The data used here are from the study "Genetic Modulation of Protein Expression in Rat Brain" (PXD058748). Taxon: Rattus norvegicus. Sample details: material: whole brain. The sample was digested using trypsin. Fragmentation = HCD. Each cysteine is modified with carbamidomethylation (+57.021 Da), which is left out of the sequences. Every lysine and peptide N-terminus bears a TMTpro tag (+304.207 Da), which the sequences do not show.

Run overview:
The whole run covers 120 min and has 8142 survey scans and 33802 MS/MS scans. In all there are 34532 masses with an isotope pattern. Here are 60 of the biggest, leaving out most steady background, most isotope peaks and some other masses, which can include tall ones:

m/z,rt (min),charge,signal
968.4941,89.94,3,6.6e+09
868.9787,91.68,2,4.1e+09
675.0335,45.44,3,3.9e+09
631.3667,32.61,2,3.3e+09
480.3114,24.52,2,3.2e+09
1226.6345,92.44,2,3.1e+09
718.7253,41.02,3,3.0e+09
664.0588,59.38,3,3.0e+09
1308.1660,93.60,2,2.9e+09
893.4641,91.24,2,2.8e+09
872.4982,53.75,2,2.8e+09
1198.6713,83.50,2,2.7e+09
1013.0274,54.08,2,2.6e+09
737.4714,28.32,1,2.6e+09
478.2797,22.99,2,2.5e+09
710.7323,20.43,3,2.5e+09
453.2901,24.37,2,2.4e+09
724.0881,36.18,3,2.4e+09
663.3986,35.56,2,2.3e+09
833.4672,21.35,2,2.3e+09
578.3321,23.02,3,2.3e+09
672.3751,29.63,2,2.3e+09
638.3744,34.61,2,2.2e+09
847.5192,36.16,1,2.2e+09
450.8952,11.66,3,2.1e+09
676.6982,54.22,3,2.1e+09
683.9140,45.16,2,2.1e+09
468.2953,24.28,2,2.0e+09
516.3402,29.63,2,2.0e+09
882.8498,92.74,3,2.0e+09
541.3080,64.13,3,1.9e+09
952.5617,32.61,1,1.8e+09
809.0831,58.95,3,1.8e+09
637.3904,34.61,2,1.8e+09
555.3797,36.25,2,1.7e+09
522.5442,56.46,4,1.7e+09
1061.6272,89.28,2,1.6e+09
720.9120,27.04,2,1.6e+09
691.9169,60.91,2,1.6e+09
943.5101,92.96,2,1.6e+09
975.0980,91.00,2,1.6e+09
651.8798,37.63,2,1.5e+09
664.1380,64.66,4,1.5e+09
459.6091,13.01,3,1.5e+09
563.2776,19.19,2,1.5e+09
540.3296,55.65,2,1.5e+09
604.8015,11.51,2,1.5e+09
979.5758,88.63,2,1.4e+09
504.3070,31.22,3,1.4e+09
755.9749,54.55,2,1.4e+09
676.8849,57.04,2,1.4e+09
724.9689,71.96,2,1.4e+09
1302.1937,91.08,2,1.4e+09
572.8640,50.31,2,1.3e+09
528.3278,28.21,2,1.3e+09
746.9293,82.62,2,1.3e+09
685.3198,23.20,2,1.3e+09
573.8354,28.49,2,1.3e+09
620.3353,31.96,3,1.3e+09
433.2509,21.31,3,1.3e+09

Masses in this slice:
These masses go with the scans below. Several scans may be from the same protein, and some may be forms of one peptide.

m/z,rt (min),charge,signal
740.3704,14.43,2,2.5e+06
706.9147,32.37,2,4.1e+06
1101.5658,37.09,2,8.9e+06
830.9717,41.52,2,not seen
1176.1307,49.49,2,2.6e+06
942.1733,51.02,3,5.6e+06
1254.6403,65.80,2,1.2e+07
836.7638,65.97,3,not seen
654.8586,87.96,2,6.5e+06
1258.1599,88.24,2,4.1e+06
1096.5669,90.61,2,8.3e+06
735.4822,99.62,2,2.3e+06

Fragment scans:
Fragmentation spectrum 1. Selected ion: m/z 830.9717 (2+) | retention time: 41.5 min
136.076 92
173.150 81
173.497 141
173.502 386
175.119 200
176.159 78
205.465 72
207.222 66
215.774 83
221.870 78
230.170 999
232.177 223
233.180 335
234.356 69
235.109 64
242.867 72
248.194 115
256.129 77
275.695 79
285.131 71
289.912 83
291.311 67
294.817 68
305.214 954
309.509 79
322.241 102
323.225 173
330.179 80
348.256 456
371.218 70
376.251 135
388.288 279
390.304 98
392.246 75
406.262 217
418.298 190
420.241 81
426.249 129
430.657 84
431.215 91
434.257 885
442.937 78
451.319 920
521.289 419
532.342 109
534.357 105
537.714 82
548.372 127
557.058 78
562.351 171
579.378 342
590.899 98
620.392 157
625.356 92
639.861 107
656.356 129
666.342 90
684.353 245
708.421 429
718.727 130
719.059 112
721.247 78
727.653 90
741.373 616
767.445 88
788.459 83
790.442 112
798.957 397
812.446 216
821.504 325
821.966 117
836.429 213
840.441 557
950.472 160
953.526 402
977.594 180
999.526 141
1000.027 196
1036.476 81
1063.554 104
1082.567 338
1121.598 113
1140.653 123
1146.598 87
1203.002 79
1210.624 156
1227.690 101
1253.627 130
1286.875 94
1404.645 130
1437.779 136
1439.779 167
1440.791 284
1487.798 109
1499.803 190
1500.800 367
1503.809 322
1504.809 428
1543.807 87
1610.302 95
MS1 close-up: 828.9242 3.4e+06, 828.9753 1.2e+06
Sequence: ESYGVIEQK
Confidence: almost certain, 99%
Alternatives: n/a
From: Hect domain and RLD 3 (Predicted), isoform CRA_a (Herc3, A6K140)
Fragment matches: 451.319 is y1, 579.378 is y2, 708.421 is y3, 821.504 is y4, 977.594 is y6, 1140.653 is y7, 1227.690 is y8, 434.257 is b1, 521.289 is b2, 684.353 is b3, 741.373 is b4, 840.441 is b5, 953.526 is b6, 1082.567 is b7, 1210.624 is b8, 562.351 is y2-NH3, 666.342 is b3-H2O, 406.262 is a1, 656.356 is a3, 812.446 is a5, 821.966 is precursor-H2O 2+, 136.076 is immonium Y, 305.214 is cleaved tag

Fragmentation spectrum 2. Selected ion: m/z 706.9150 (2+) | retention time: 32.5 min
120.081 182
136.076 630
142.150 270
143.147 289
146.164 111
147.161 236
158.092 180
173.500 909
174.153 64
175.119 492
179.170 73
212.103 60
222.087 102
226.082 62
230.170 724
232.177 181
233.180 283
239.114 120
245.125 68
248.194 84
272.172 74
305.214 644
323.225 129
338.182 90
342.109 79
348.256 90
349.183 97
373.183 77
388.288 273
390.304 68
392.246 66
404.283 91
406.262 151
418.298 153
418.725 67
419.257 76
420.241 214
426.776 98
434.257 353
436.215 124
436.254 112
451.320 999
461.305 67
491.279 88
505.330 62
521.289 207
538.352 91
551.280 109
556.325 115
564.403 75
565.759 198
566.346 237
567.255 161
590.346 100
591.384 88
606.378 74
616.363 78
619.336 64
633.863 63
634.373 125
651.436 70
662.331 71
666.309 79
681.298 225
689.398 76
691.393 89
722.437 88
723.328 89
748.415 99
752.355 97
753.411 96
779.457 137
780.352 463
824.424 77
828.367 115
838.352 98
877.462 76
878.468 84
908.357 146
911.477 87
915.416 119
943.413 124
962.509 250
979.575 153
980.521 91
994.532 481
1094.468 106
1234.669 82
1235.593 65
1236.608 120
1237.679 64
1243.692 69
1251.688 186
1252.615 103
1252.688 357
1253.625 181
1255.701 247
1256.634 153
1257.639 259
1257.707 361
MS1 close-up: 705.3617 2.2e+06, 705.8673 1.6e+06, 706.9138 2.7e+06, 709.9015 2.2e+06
Sequence: ESLGGVDK
Confidence: almost certain, 98%
Alternatives: n/a
From: Aftiphilin (Aftph, A0A8I5ZX25)
Fragment matches: 451.320 is y1, 566.346 is y2, 722.437 is y4, 779.457 is y5, 979.575 is y7, 434.257 is b1, 521.289 is b2, 634.373 is b3, 691.393 is b4, 748.415 is b5, 962.509 is b7, 616.363 is b3-H2O, 406.262 is a1, 606.378 is a3, 305.214 is cleaved tag

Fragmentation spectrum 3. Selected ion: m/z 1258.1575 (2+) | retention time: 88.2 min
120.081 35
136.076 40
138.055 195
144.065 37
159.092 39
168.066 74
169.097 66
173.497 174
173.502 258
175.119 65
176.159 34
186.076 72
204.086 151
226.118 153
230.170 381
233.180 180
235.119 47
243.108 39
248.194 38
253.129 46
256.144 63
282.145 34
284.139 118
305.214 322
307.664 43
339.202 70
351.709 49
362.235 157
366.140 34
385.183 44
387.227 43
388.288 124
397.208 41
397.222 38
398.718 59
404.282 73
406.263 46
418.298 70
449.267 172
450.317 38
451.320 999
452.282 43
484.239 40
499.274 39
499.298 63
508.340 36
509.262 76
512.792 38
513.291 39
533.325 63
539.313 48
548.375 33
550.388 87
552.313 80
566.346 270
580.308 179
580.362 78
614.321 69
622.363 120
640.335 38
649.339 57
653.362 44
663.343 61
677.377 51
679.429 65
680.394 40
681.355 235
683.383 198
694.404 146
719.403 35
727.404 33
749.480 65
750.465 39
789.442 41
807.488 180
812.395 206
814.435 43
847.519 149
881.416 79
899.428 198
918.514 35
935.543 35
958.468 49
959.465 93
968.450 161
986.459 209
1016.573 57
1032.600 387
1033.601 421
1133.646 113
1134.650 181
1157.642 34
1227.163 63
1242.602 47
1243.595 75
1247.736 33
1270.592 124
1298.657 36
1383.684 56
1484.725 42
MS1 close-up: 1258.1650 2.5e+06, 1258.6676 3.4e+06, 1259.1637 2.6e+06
Sequence: GSMTMSSPWITPQLQDK
Confidence: almost certain, 99%
Alternatives: n/a
From: Monofunctional C1-tetrahydrofolate synthase, mitochondrial (Mthfd1l, B2GUZ3)
Fragment matches: 451.320 is y1, 566.346 is y2, 694.404 is y3, 807.488 is y4, 935.543 is y5, 1032.600 is y6, 1133.646 is y7, 362.235 is b1, 449.267 is b2, 580.308 is b3, 681.355 is b4, 812.395 is b5, 899.428 is b6, 986.459 is b7, 677.377 is y3-NH3, 918.514 is y5-NH3, 663.343 is b4-H2O, 881.416 is b6-H2O, 968.450 is b7-H2O, 552.313 is a3, 653.362 is a4, 958.468 is a7, 339.202 is internal PQL, 397.222 is internal PWI, 159.092 is immonium W, 305.214 is cleaved tag, 1033.601 is y6 iso1

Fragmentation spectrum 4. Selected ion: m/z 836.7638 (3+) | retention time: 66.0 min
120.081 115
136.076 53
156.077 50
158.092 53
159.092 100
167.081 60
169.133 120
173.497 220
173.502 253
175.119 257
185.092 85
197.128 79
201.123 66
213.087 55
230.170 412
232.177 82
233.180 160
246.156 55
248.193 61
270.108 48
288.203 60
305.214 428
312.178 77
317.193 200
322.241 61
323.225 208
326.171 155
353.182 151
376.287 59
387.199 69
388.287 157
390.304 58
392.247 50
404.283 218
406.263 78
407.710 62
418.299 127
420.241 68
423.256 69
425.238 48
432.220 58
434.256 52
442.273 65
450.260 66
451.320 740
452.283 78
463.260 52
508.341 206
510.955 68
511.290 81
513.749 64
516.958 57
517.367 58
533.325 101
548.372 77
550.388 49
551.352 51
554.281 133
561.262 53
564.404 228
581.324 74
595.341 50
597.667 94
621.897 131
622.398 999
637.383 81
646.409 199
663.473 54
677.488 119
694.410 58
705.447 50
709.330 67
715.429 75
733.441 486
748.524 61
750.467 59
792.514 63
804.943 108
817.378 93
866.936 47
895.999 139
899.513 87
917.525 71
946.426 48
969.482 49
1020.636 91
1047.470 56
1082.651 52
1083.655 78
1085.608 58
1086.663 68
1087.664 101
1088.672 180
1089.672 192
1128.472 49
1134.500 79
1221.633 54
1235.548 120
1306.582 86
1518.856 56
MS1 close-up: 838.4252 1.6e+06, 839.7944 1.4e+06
Sequence: LDLSPSVSVATSTEQQEDAAR
Confidence: almost certain, 99%
Alternatives: n/a
From: Serine/threonine-protein kinase MRCK beta (Cdc42bpb, Q7TT49)
Fragment matches: 175.119 is y1, 246.156 is y2, 317.193 is y3, 432.220 is y4, 561.262 is y5, 817.378 is y7, 946.426 is y8, 1047.470 is y9, 1134.500 is y10, 1235.548 is y11, 1306.582 is y12, 418.299 is b1, 533.325 is b2, 646.409 is b3, 733.441 is b4, 917.525 is b6, 158.092 is y1-NH3, 715.429 is b4-H2O, 899.513 is b6-H2O, 1085.608 is b8-H2O, 390.304 is a1, 705.447 is a4, 305.214 is cleaved tag

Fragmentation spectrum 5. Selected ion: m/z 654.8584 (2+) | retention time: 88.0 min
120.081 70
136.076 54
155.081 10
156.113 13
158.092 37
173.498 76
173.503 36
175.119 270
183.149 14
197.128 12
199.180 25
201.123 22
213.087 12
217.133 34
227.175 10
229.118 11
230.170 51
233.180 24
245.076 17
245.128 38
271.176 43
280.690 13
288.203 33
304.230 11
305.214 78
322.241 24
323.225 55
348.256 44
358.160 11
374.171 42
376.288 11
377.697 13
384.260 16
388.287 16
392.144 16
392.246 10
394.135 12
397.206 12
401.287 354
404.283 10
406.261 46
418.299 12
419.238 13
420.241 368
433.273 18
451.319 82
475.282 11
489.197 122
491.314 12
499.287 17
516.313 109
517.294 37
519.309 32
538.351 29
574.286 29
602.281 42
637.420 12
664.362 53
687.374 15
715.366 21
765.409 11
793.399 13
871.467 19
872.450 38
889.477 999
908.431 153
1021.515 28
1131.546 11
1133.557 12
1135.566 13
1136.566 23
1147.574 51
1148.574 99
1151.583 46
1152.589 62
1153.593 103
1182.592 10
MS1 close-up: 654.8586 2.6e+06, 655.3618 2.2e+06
Sequence: DPFEDLLR
Confidence: almost certain, 99%
Alternatives: n/a
From: DENN domain containing 1A (Dennd1a, A0ABK0LPF5)
Fragment matches: 175.119 is y1, 288.203 is y2, 401.287 is y3, 516.313 is y4, 889.477 is y7, 420.241 is b1, 517.294 is b2, 664.362 is b3, 793.399 is b4, 908.431 is b5, 1021.515 is b6, 158.092 is y1-NH3, 271.176 is y2-NH3, 384.260 is y3-NH3, 871.467 is y7-H2O, 872.450 is y7-NH3, 499.287 is b2-H2O, 392.246 is a1, 765.409 is a4, 199.180 is internal LL-CO, 201.123 is internal DL-CO, 217.133 is internal PF-CO, 227.175 is internal LL, 229.118 is internal DL, 245.076 is internal ED, 245.128 is internal PF, 358.160 is internal EDL, 374.171 is internal PFE, 392.144 is internal FED, 489.197 is internal PFED, 602.281 is internal PFEDL, 715.366 is internal PFEDLL, 120.081 is immonium F, 305.214 is cleaved tag

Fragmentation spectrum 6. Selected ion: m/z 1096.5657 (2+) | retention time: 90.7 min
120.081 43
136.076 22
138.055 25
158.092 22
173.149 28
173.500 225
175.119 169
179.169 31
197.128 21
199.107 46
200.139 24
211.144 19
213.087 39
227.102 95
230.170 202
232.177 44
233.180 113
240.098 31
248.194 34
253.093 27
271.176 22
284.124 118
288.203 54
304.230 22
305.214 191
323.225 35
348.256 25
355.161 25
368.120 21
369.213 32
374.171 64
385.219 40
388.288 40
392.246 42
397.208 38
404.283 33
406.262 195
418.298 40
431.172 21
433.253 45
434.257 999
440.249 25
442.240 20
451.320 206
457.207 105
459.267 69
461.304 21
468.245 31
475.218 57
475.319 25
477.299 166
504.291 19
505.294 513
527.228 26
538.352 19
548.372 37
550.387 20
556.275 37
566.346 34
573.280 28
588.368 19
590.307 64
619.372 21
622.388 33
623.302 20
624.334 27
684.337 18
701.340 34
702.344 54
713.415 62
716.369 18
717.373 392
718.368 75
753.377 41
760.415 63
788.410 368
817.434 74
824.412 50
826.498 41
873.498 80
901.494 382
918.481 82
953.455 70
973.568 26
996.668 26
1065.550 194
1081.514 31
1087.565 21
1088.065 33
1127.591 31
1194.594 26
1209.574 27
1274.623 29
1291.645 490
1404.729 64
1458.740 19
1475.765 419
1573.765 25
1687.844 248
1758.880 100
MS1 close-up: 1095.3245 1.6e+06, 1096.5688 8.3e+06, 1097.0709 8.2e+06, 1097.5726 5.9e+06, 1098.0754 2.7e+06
Sequence: EAPDALPEFTVQMGNLR
Confidence: almost certain, 99%
Alternatives: n/a
From: Plexin-B1 (Plxnb1, D3ZDX5)
Fragment matches: 175.119 is y1, 288.203 is y2, 459.267 is y4, 590.307 is y5, 718.368 is y6, 817.434 is y7, 918.481 is y8, 1065.550 is y9, 1194.594 is y10, 1291.645 is y11, 1404.729 is y12, 1475.765 is y13, 1687.844 is y15, 1758.880 is y16, 434.257 is b1, 505.294 is b2, 717.373 is b4, 788.410 is b5, 901.494 is b6, 1127.591 is b8, 158.092 is y1-NH3, 271.176 is y2-NH3, 385.219 is y3-NH3, 442.240 is y4-NH3, 573.280 is y5-NH3, 701.340 is y6-NH3, 1274.623 is y11-NH3, 1458.740 is y13-NH3, 1573.765 is y14-NH3, 406.262 is a1, 477.299 is a2, 760.415 is a5, 873.498 is a6, 1087.565 is precursor-H2O 2+, 1088.065 is precursor-NH3 2+, 199.107 is internal PE-CO, 211.144 is internal LP, 213.087 is internal PD, 227.102 is internal PE, 284.124 is internal APD, 355.161 is internal APDA, 374.171 is internal PEF, 397.208 is internal PDAL, 431.172 is internal QMGN, 475.218 is internal PEFT, 623.302 is internal PDALPE, 702.344 is internal PEFTVQ, 120.081 is immonium F, 305.214 is cleaved tag

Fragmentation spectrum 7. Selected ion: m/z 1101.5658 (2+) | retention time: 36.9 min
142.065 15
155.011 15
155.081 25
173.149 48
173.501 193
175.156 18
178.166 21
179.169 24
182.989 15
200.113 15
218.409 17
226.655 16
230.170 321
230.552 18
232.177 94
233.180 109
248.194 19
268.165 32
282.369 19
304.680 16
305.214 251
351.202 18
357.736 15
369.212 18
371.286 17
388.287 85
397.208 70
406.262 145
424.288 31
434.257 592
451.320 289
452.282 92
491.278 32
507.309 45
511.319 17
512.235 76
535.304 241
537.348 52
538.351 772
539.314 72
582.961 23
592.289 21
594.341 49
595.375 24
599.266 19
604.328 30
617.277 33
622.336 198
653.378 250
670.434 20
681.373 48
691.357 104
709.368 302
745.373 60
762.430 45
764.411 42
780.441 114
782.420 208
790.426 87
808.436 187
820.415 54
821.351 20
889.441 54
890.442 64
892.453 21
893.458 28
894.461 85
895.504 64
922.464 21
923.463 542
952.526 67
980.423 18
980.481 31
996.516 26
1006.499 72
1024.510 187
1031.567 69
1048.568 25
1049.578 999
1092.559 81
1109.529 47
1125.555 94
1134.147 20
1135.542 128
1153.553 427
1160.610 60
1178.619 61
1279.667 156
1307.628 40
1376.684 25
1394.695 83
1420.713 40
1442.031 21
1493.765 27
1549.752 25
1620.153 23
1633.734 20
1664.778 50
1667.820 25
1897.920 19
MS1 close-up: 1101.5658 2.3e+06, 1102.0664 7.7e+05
Sequence: ETSSVDTEPGLEDSK
Confidence: almost certain, 99%
Alternatives: n/a
From: Jouberin (Ahi1, Q6DTM3)
Fragment matches: 451.320 is y1, 538.351 is y2, 653.378 is y3, 782.420 is y4, 895.504 is y5, 952.526 is y6, 1049.578 is y7, 1178.619 is y8, 1279.667 is y9, 1394.695 is y10, 1493.765 is y11, 1667.820 is y13, 434.257 is b1, 535.304 is b2, 622.336 is b3, 709.368 is b4, 808.436 is b5, 923.463 is b6, 1024.510 is b7, 1153.553 is b8, 1307.628 is b10, 1420.713 is b11, 1549.752 is b12, 1664.778 is b13, 764.411 is y4-H2O, 1031.567 is y7-H2O, 1160.610 is y8-H2O, 1376.684 is y10-H2O, 604.328 is b3-H2O, 691.357 is b4-H2O, 790.426 is b5-H2O, 1006.499 is b7-H2O, 1135.542 is b8-H2O, 406.262 is a1, 507.309 is a2, 594.341 is a3, 681.373 is a4, 780.441 is a5, 996.516 is a7, 1125.555 is a8, 1092.559 is precursor-H2O 2+, 155.081 is internal PG, 268.165 is internal PGL, 397.208 is internal EPGL, 512.235 is internal PGLED, 599.266 is internal PGLEDS, 305.214 is cleaved tag

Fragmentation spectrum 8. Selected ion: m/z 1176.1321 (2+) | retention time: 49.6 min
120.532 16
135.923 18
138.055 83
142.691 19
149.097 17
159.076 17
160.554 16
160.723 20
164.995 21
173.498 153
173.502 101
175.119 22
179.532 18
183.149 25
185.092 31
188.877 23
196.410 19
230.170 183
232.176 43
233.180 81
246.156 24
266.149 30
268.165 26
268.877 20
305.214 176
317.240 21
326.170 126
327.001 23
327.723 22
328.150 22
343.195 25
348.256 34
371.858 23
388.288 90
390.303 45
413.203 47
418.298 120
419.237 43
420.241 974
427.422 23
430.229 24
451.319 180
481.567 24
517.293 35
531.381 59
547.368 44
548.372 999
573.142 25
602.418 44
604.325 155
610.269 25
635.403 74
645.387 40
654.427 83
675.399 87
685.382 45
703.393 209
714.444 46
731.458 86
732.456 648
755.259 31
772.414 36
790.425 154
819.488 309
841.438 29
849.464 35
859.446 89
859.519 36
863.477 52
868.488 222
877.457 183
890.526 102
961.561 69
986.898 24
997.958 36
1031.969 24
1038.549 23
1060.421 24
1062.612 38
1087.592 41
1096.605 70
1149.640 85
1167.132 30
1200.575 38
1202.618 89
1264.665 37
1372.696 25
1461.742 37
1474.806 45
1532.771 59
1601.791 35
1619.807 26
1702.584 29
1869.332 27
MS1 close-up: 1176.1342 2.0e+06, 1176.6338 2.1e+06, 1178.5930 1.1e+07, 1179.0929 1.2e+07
Sequence: DPSVSSPLDSTAASPSPK
Confidence: almost certain, 99%
Alternatives: n/a
From: Voltage-dependent T-type calcium channel subunit alpha-1G (Cacna1g, O54898)
Fragment matches: 451.319 is y1, 548.372 is y2, 635.403 is y3, 732.456 is y4, 819.488 is y5, 890.526 is y6, 961.561 is y7, 1062.612 is y8, 1149.640 is y9, 1264.665 is y10, 1474.806 is y12, 420.241 is b1, 517.293 is b2, 604.325 is b3, 703.393 is b4, 790.425 is b5, 877.457 is b6, 1087.592 is b8, 1202.618 is b9, 1461.742 is b12, 1532.771 is b13, 1619.807 is b14, 714.444 is y4-H2O, 685.382 is b4-H2O, 772.414 is b5-H2O, 859.446 is b6-H2O, 1372.696 is b11-H2O, 1601.791 is b14-H2O, 675.399 is a4, 849.464 is a6, 1167.132 is precursor-H2O 2+, 159.076 is internal AS, 185.092 is internal PS, 326.170 is internal PLD, 413.203 is internal SPLD, 305.214 is cleaved tag

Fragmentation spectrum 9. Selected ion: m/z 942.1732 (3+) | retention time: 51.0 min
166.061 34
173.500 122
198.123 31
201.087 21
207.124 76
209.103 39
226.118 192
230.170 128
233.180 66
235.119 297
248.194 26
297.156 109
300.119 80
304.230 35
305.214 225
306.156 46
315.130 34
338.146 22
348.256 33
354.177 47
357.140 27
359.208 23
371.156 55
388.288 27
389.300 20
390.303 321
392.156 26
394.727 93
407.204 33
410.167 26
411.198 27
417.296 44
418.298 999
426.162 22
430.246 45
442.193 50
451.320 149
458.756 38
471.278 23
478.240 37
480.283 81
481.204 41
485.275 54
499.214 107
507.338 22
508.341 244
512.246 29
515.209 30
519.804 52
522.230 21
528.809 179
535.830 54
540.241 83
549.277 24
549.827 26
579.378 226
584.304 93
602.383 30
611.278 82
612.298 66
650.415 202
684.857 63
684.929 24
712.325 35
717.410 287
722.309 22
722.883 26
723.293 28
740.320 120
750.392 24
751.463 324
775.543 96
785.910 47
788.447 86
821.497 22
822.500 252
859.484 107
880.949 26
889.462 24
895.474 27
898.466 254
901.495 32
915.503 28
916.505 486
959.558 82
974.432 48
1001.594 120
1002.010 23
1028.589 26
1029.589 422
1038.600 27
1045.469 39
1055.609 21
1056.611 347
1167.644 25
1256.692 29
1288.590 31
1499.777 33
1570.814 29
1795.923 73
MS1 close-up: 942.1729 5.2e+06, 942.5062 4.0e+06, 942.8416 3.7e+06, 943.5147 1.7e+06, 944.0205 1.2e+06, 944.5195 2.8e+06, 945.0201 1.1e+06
Sequence: LPSDAAGIPQAGGEAEPHATAAGK
Confidence: almost certain, 99%
Alternatives: n/a
From: Zinc finger and BTB domain-containing protein 18 (Zbtb18, Q9JKY3)
Fragment matches: 451.320 is y1, 508.341 is y2, 579.378 is y3, 650.415 is y4, 751.463 is y5, 822.500 is y6, 959.558 is y7, 480.283 is y7 2+, 1056.611 is y8, 528.809 is y8 2+, 1256.692 is y10, 1499.777 is y13, 750.392 is y13 2+, 1570.814 is y14, 785.910 is y14 2+, 1795.923 is y16, 898.466 is y16 2+, 418.298 is b1, 602.383 is b3, 717.410 is b4, 788.447 is b5, 859.484 is b6, 916.505 is b7, 1029.589 is b8, 1002.010 is b18 2+, 471.278 is y7-H2O 2+, 1038.600 is y8-H2O, 519.804 is y8-H2O 2+, 1167.644 is y9-H2O, 684.857 is y11-NH3 2+, 889.462 is y16-H2O 2+, 390.303 is a1, 1001.594 is a8, 198.123 is internal PQ-CO, 201.087 is internal EA, 207.124 is internal PH-CO, 209.103 is internal HA, 226.118 is internal PQ, 235.119 is internal PH, 297.156 is internal PQA, 300.119 is internal PSD, 306.156 is internal PHA, 315.130 is internal DAAG, 354.177 is internal PQAG, 371.156 is internal PSDA, 407.204 is internal PHAT, 411.198 is internal PQAGG, 442.193 is internal PSDAA, 478.240 is internal PHATA, 499.214 is internal PSDAAG, 540.241 is internal PQAGGE, 549.277 is internal PHATAA, 305.214 is cleaved tag

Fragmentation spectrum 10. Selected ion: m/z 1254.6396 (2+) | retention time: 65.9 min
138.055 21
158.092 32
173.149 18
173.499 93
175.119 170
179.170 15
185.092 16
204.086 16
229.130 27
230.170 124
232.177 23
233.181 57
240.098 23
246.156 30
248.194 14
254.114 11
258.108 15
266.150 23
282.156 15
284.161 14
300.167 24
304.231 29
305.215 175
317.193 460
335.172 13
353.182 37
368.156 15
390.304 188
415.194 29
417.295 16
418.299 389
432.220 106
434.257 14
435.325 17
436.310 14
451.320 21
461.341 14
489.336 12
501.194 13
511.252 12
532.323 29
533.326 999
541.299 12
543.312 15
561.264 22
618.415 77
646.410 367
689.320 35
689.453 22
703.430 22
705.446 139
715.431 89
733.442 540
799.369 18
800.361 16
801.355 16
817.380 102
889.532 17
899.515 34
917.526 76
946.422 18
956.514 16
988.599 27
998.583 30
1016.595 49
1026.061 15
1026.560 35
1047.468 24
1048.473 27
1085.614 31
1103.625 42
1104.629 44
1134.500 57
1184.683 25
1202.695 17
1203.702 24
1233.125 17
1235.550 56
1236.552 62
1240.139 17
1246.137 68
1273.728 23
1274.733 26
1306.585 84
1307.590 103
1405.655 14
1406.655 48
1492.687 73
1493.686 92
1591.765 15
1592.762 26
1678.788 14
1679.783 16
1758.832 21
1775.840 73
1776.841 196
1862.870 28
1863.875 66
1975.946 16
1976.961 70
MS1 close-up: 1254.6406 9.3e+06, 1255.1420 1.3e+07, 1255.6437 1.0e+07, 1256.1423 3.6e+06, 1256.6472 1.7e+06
Same neutral mass as scan 4, at another charge and at about the same time. The peaks in common include scan 4's y4, y5, y7, y8, y9, y10, y11 and y12.
Sequence: LDLSPSVSVATSTEQQEDAAR
Confidence: almost certain, 99%
Alternatives: n/a
From: Serine/threonine-protein kinase MRCK beta (Cdc42bpb, Q7TT49)
Fragment matches: 175.119 is y1, 246.156 is y2, 317.193 is y3, 432.220 is y4, 561.264 is y5, 689.320 is y6, 817.380 is y7, 946.422 is y8, 1047.468 is y9, 1134.500 is y10, 1235.550 is y11, 1306.585 is y12, 1405.655 is y13, 1492.687 is y14, 1591.765 is y15, 1678.788 is y16, 1775.840 is y17, 1862.870 is y18, 1975.946 is y19, 418.299 is b1, 533.326 is b2, 646.410 is b3, 733.442 is b4, 917.526 is b6, 1016.595 is b7, 1103.625 is b8, 1202.695 is b9, 1273.728 is b10, 158.092 is y1-NH3, 229.130 is y2-NH3, 300.167 is y3-NH3, 415.194 is y4-NH3, 799.369 is y7-H2O, 715.431 is b4-H2O, 899.515 is b6-H2O, 998.583 is b7-H2O, 1085.614 is b8-H2O, 1184.683 is b9-H2O, 390.304 is a1, 618.415 is a3, 705.446 is a4, 889.532 is a6, 988.599 is a7, 1246.137 is precursor-NH3 2+, 185.092 is internal SP, 240.098 is internal EQ-H2O, 258.108 is internal EQ, 266.150 is internal PSV-H2O, 284.161 is internal PSV, 501.194 is internal QQED, 541.299 is internal PSVSVA, 305.215 is cleaved tag, 1048.473 is y9 iso1, 1104.629 is b8 iso1, 1203.702 is b9 iso1, 1236.552 is y11 iso1, 1274.733 is b10 iso1, 1307.590 is y12 iso1, 1493.686 is y14 iso1, 1592.762 is y15 iso1, 1679.783 is y16 iso1

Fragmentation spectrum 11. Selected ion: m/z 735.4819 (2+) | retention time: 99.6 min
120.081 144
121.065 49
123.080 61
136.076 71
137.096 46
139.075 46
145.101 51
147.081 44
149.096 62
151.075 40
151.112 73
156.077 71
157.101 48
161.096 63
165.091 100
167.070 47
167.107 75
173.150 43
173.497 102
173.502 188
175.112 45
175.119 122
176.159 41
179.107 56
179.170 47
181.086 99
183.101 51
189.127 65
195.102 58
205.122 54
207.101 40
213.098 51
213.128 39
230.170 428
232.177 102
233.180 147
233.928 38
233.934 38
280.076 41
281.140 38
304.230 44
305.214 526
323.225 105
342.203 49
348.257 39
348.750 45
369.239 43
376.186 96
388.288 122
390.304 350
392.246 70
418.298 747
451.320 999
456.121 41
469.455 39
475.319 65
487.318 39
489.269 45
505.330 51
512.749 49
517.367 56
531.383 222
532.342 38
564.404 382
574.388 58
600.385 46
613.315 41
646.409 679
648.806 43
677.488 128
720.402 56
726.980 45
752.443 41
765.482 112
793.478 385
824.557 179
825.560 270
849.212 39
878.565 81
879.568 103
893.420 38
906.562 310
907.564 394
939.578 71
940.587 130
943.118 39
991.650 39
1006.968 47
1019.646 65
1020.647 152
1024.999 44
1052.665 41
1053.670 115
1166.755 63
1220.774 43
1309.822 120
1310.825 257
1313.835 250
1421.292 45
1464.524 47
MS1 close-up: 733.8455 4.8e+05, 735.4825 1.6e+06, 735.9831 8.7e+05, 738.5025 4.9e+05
Sequence: LLDFLIK
Confidence: about even, 40%
Alternatives: LLDFILK [about even, 40%]; IIDFIIK [less likely, 5%]; IIDFLLK [less likely, 5%]
From: Nucleoporin 205 (Nup205, A0A8I5ZJ67)
Fragment matches (best match): 451.320 is y1, 564.404 is y2, 677.488 is y3, 824.557 is y4, 939.578 is y5, 1052.665 is y6, 418.298 is b1, 531.383 is b2, 646.409 is b3, 793.478 is b4, 906.562 is b5, 1019.646 is b6, 390.304 is a1, 765.482 is a4, 878.565 is a5, 991.650 is a6, 376.186 is internal LDF, 489.269 is internal LDFL, 120.081 is immonium F, 305.214 is cleaved tag

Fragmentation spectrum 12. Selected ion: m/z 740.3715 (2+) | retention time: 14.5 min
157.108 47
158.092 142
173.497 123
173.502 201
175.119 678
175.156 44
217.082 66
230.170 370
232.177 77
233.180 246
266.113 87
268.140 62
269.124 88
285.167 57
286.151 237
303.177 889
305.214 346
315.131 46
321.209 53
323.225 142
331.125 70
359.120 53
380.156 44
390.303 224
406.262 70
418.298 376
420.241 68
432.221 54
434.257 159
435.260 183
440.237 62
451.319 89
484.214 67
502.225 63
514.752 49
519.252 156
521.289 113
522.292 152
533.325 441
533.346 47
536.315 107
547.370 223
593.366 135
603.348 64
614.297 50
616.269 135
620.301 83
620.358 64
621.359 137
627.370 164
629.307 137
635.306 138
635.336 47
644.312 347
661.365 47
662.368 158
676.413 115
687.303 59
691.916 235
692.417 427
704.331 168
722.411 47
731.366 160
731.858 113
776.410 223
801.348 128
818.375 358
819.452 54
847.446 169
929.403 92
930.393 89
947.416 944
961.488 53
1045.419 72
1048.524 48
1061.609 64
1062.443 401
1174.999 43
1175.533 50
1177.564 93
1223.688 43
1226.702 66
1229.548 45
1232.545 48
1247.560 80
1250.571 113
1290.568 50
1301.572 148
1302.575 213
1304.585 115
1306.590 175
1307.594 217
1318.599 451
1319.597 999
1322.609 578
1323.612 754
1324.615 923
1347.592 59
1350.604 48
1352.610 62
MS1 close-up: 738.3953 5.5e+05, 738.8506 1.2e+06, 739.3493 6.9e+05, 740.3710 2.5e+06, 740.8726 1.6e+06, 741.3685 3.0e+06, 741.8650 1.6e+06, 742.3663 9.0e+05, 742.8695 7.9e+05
Sequence: IDENANSEQR
Confidence: almost certain, 99%
Alternatives: n/a
From: E1A-binding protein p400 (Ep400, A0A0G2JU09)
Fragment matches: 175.119 is y1, 303.177 is y2, 432.221 is y3, 519.252 is y4, 704.331 is y6, 818.375 is y7, 947.416 is y8, 1062.443 is y9, 418.298 is b1, 533.325 is b2, 662.368 is b3, 776.410 is b4, 847.446 is b5, 961.488 is b6, 1048.524 is b7, 1177.564 is b8, 157.108 is y1-H2O, 158.092 is y1-NH3, 285.167 is y2-H2O, 286.151 is y2-NH3, 502.225 is y4-NH3, 616.269 is y5-NH3, 687.303 is y6-NH3, 801.348 is y7-NH3, 929.403 is y8-H2O, 930.393 is y8-NH3, 1045.419 is y9-NH3, 390.303 is a1, 819.452 is a5, 731.366 is precursor-H2O 2+, 731.858 is precursor-NH3 2+, 315.131 is internal ENA, 331.125 is internal NSE, 359.120 is internal DEN, 305.214 is cleaved tag

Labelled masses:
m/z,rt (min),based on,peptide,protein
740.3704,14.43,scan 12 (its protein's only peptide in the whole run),IDENANSEQR,Ep400 (rests on one peptide)
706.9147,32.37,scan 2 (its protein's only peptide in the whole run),ESLGGVDK,Aftph (rests on one peptide)
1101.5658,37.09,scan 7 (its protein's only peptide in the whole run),ETSSVDTEPGLEDSK,Ahi1 (rests on one peptide)
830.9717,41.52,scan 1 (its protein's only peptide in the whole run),ESYGVIEQK,Herc3 (rests on one peptide)
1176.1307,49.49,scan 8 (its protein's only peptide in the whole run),DPSVSSPLDSTAASPSPK,Cacna1g (rests on one peptide)
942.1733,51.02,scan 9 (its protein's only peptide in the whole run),LPSDAAGIPQAGGEAEPHATAAGK,Zbtb18 (rests on one peptide)
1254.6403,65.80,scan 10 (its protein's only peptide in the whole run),LDLSPSVSVATSTEQQEDAAR,Cdc42bpb (rests on one peptide)
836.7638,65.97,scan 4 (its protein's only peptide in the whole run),LDLSPSVSVATSTEQQEDAAR,Cdc42bpb (rests on one peptide)
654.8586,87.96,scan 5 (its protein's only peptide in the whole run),DPFEDLLR,Dennd1a (rests on one peptide)
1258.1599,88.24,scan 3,GSMTMSSPWITPQLQDK,Mthfd1l
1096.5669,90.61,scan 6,EAPDALPEFTVQMGNLR,Plxnb1
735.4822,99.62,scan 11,LLDFLIK (I or L uncertain),Nup205